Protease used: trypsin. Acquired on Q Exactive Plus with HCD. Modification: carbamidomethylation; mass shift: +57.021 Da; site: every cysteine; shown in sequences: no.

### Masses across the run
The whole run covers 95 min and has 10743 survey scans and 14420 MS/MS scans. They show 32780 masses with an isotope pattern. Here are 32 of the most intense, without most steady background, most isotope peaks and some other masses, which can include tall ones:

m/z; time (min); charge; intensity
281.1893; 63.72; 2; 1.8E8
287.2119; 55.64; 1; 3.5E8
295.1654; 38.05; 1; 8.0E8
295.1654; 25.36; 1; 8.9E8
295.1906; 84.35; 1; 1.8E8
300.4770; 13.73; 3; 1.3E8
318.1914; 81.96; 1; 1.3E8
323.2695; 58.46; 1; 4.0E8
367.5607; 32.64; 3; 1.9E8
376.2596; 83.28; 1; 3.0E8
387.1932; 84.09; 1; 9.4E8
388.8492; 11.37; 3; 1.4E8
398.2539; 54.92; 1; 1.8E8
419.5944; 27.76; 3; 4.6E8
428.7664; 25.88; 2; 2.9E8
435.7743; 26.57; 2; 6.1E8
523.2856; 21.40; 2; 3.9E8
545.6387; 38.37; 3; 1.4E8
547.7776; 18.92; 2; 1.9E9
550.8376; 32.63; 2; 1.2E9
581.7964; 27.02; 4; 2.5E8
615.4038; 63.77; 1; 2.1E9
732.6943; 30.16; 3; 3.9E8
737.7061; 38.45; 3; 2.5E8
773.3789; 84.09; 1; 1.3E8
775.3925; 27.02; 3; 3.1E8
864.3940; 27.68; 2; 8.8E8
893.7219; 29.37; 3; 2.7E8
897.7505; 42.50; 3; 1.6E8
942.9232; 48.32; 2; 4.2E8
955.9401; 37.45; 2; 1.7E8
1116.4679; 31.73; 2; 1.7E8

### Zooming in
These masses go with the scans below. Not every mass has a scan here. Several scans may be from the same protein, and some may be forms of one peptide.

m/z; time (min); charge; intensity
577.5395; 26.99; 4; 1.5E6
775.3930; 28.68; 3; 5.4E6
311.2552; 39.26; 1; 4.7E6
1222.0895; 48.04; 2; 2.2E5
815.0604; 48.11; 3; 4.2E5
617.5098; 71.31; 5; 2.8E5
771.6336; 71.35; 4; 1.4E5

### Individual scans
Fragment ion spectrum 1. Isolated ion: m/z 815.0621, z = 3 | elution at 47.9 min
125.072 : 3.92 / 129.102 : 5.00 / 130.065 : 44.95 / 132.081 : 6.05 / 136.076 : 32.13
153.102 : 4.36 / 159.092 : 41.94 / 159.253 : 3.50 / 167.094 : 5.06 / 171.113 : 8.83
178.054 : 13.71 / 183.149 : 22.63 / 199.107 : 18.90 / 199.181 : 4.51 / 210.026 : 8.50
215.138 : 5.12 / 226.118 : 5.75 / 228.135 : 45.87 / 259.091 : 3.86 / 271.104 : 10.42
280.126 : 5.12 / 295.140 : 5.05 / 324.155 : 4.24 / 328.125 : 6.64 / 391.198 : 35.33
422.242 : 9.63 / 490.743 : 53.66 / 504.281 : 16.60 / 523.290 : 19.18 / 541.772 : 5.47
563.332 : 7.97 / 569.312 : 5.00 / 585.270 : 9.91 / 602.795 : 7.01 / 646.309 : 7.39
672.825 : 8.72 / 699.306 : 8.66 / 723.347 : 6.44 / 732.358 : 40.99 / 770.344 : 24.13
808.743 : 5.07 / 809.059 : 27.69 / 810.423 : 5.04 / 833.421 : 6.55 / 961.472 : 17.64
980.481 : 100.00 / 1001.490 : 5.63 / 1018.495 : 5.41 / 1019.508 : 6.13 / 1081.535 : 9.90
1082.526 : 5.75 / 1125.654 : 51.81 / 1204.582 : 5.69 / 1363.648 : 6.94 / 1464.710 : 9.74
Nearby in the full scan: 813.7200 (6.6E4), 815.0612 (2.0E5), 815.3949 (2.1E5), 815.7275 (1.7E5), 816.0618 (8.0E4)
Top hit: TPPAGVFYQGWSATPIANGSLGHD (0.99)
Fragment assignments: y2 at 271.104 | y3 at 328.125 | y6 at 585.270 | y7 at 699.306 | y8 at 770.344 | y10 at 980.481 | y10++ at 490.743 | y11 at 1081.535 | b2 at 199.107 | b6 at 523.290 | b8 at 833.421 | b9 at 961.472 | b10 at 1018.495 | b11 at 1204.582 | a2 at 171.113 | p-H2O+++ at 809.059 | int PAG at 226.118 | int AGV at 228.135 | int PPAGV at 422.242 | int PPAGVF at 569.312 | imm(Y) at 136.076 | imm(W) at 159.092

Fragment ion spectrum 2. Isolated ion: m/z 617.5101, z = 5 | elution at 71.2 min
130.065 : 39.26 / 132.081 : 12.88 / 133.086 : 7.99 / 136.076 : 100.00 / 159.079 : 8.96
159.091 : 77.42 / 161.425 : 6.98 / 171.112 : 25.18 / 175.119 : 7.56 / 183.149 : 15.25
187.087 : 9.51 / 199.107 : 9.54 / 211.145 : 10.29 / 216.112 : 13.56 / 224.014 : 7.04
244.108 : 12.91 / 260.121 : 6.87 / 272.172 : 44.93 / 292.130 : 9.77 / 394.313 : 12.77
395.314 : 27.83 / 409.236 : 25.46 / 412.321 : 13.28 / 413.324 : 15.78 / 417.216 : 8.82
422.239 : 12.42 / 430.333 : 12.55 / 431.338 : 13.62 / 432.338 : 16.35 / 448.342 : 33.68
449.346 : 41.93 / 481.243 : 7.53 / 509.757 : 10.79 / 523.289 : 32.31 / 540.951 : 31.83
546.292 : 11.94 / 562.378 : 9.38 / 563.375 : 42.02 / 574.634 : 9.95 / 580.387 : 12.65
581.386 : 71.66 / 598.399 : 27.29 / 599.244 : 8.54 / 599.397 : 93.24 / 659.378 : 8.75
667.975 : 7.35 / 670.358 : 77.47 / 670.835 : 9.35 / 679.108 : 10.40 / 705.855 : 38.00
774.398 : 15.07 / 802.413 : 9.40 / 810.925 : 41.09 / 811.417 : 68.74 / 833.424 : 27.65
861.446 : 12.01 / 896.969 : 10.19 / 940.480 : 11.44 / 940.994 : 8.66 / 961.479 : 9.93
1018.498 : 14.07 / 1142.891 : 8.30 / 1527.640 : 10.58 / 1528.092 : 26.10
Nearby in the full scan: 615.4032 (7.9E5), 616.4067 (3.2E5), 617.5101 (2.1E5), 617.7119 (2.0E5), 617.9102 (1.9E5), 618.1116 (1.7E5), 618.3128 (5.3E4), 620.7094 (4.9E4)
Against scan 1, the neutral mass is about 640.35 Da heavier. The peaks in common include that scan's b2, b6, b8, b9 and b10. Shifted by that mass, divided by the ion's charge: scan 1's y10++ to 810.925 (y15++ here).
Top hit: TPPAGVFYQGWSATPIANGSLGHDIHHPR (0.98)
Fragment assignments: y1 at 175.119 | y2 at 272.172 | y3 at 409.236 | y4 at 546.292 | y5 at 659.378 | y6 at 774.398 | y13++ at 705.855 | y15++ at 810.925 | y15+++ at 540.951 | y16++ at 861.446 | y16+++ at 574.634 | y17++ at 896.969 | y18++ at 940.480 | b2 at 199.107 | b6 at 523.289 | b7 at 670.358 | b8 at 833.424 | b9 at 961.479 | b10 at 1018.498 | y15-NH3++ at 802.413 | a2 at 171.112 | int PI-CO at 183.149 | int PI at 211.145 | int GW-CO at 216.112 | int GW at 244.108 | int YQ at 292.130 | int PPAGV at 422.239 | imm(Y) at 136.076 | imm(W) at 159.091

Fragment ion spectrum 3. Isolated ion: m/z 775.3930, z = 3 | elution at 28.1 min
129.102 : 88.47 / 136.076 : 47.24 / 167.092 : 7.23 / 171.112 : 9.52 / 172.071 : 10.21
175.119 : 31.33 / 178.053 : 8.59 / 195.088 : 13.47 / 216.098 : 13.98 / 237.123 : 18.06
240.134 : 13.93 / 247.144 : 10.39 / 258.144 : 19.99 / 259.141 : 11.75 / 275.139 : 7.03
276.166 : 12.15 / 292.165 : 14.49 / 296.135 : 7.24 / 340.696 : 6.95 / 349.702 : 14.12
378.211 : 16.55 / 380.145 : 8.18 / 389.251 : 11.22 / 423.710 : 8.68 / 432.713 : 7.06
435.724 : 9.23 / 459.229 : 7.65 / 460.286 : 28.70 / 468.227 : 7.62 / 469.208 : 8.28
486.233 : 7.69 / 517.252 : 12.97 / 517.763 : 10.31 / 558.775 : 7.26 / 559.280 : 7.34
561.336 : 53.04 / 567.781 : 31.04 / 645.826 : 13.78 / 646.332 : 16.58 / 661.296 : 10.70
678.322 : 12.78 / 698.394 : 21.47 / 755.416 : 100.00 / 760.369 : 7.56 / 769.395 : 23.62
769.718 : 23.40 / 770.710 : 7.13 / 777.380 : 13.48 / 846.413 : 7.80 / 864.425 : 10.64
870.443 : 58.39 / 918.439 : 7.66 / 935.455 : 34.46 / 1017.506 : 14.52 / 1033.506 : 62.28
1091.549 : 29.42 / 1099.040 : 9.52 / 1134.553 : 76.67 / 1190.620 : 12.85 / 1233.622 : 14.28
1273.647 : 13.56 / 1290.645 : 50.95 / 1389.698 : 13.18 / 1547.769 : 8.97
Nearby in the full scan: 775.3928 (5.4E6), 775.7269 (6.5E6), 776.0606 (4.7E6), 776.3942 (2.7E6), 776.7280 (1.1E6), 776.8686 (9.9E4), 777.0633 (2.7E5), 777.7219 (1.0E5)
Top hit: KYSQGNVSAVGVTYDGHTALTR (0.99)
Fragment assignments: y1 at 175.119 | y2 at 276.166 | y3 at 389.251 | y4 at 460.286 | y5 at 561.336 | y6 at 698.394 | y6++ at 349.702 | y7 at 755.416 | y7++ at 378.211 | y8 at 870.443 | y8++ at 435.724 | y9 at 1033.506 | y9++ at 517.252 | y10 at 1134.553 | y10++ at 567.781 | y11 at 1233.622 | y12 at 1290.645 | y12++ at 645.826 | y13 at 1389.698 | y15 at 1547.769 | b2 at 292.165 | b6 at 678.322 | b7 at 777.380 | b8 at 864.425 | b8++ at 432.713 | b9 at 935.455 | b9++ at 468.227 | b10++ at 517.763 | b11 at 1091.549 | b12 at 1190.620 | b13++ at 646.332 | y2-NH3 at 259.141 | y6-H2O++ at 340.696 | y10-H2O++ at 558.775 | b2-NH3 at 275.139 | b6-NH3 at 661.296 | b7-NH3 at 760.369 | b8-H2O at 846.413 | b8-H2O++ at 423.710 | b9-NH3 at 918.439 | b9-H2O++ at 459.229 | b10-NH3 at 1017.506 | b13-H2O at 1273.647 | p-H2O+++ at 769.395 | p-NH3+++ at 769.718 | int GH-CO at 167.092 | int AV at 171.112 | int GN at 172.071 | int GH at 195.088 | int SQ at 216.098 | int VSA-H2O at 240.134 | int VSA at 258.144 | int GHT at 296.135 | int TYD at 380.145 | imm(Y) at 136.076 | y10-H2O++ M+1 at 559.280

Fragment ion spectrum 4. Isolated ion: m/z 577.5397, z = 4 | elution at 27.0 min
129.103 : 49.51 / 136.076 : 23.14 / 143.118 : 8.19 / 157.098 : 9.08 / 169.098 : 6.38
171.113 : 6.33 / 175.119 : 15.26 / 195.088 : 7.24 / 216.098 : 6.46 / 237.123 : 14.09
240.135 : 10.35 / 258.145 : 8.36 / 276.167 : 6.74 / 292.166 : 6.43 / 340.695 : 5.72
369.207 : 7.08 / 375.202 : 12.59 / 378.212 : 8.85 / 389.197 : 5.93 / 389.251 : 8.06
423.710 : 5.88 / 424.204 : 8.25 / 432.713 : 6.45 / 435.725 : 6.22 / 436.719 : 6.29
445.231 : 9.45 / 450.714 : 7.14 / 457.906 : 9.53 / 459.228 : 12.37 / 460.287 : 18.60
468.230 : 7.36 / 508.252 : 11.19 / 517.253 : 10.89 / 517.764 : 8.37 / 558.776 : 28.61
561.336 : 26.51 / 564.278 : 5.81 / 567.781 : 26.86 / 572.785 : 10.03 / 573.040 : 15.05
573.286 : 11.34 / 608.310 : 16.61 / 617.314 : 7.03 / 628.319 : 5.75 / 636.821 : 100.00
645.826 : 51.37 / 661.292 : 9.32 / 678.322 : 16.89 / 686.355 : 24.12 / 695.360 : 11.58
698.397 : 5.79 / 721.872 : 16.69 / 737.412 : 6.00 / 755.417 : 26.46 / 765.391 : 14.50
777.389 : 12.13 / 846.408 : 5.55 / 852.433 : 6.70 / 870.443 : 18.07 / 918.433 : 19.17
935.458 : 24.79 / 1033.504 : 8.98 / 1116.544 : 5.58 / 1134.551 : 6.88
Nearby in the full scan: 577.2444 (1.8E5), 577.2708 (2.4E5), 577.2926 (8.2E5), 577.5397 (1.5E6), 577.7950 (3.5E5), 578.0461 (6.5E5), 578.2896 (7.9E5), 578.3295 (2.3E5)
Top hit: not identified

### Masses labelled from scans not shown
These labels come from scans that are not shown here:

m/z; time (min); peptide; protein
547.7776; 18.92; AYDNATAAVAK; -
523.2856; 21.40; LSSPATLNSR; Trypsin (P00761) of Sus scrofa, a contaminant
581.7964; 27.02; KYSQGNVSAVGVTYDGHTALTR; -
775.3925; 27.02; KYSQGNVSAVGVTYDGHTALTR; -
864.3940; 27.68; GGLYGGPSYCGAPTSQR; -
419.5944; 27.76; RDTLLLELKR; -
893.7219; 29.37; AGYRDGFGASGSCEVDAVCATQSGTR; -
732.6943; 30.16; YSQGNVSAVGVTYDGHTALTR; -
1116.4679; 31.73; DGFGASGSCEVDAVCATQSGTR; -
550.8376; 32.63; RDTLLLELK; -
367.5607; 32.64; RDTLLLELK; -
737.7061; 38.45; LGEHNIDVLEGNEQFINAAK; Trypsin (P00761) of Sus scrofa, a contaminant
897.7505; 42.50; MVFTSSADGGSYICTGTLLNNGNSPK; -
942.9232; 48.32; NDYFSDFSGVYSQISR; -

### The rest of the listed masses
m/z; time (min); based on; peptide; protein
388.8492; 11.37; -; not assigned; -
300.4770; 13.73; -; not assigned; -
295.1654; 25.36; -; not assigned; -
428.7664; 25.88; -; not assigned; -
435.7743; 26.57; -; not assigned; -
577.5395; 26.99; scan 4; not assigned; -
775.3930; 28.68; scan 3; KYSQGNVSAVGVTYDGHTALTR; -
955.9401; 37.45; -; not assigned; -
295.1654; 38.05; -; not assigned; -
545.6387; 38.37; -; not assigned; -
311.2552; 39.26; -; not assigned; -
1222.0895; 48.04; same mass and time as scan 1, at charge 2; TPPAGVFYQGWSATPIANGSLGHD; -
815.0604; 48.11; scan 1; TPPAGVFYQGWSATPIANGSLGHD; -
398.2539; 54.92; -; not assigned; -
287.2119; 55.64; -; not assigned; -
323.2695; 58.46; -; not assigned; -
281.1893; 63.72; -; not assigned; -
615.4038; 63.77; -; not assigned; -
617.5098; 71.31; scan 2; TPPAGVFYQGWSATPIANGSLGHDIHHPR; -
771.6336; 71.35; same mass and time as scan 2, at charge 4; TPPAGVFYQGWSATPIANGSLGHDIHHPR; -
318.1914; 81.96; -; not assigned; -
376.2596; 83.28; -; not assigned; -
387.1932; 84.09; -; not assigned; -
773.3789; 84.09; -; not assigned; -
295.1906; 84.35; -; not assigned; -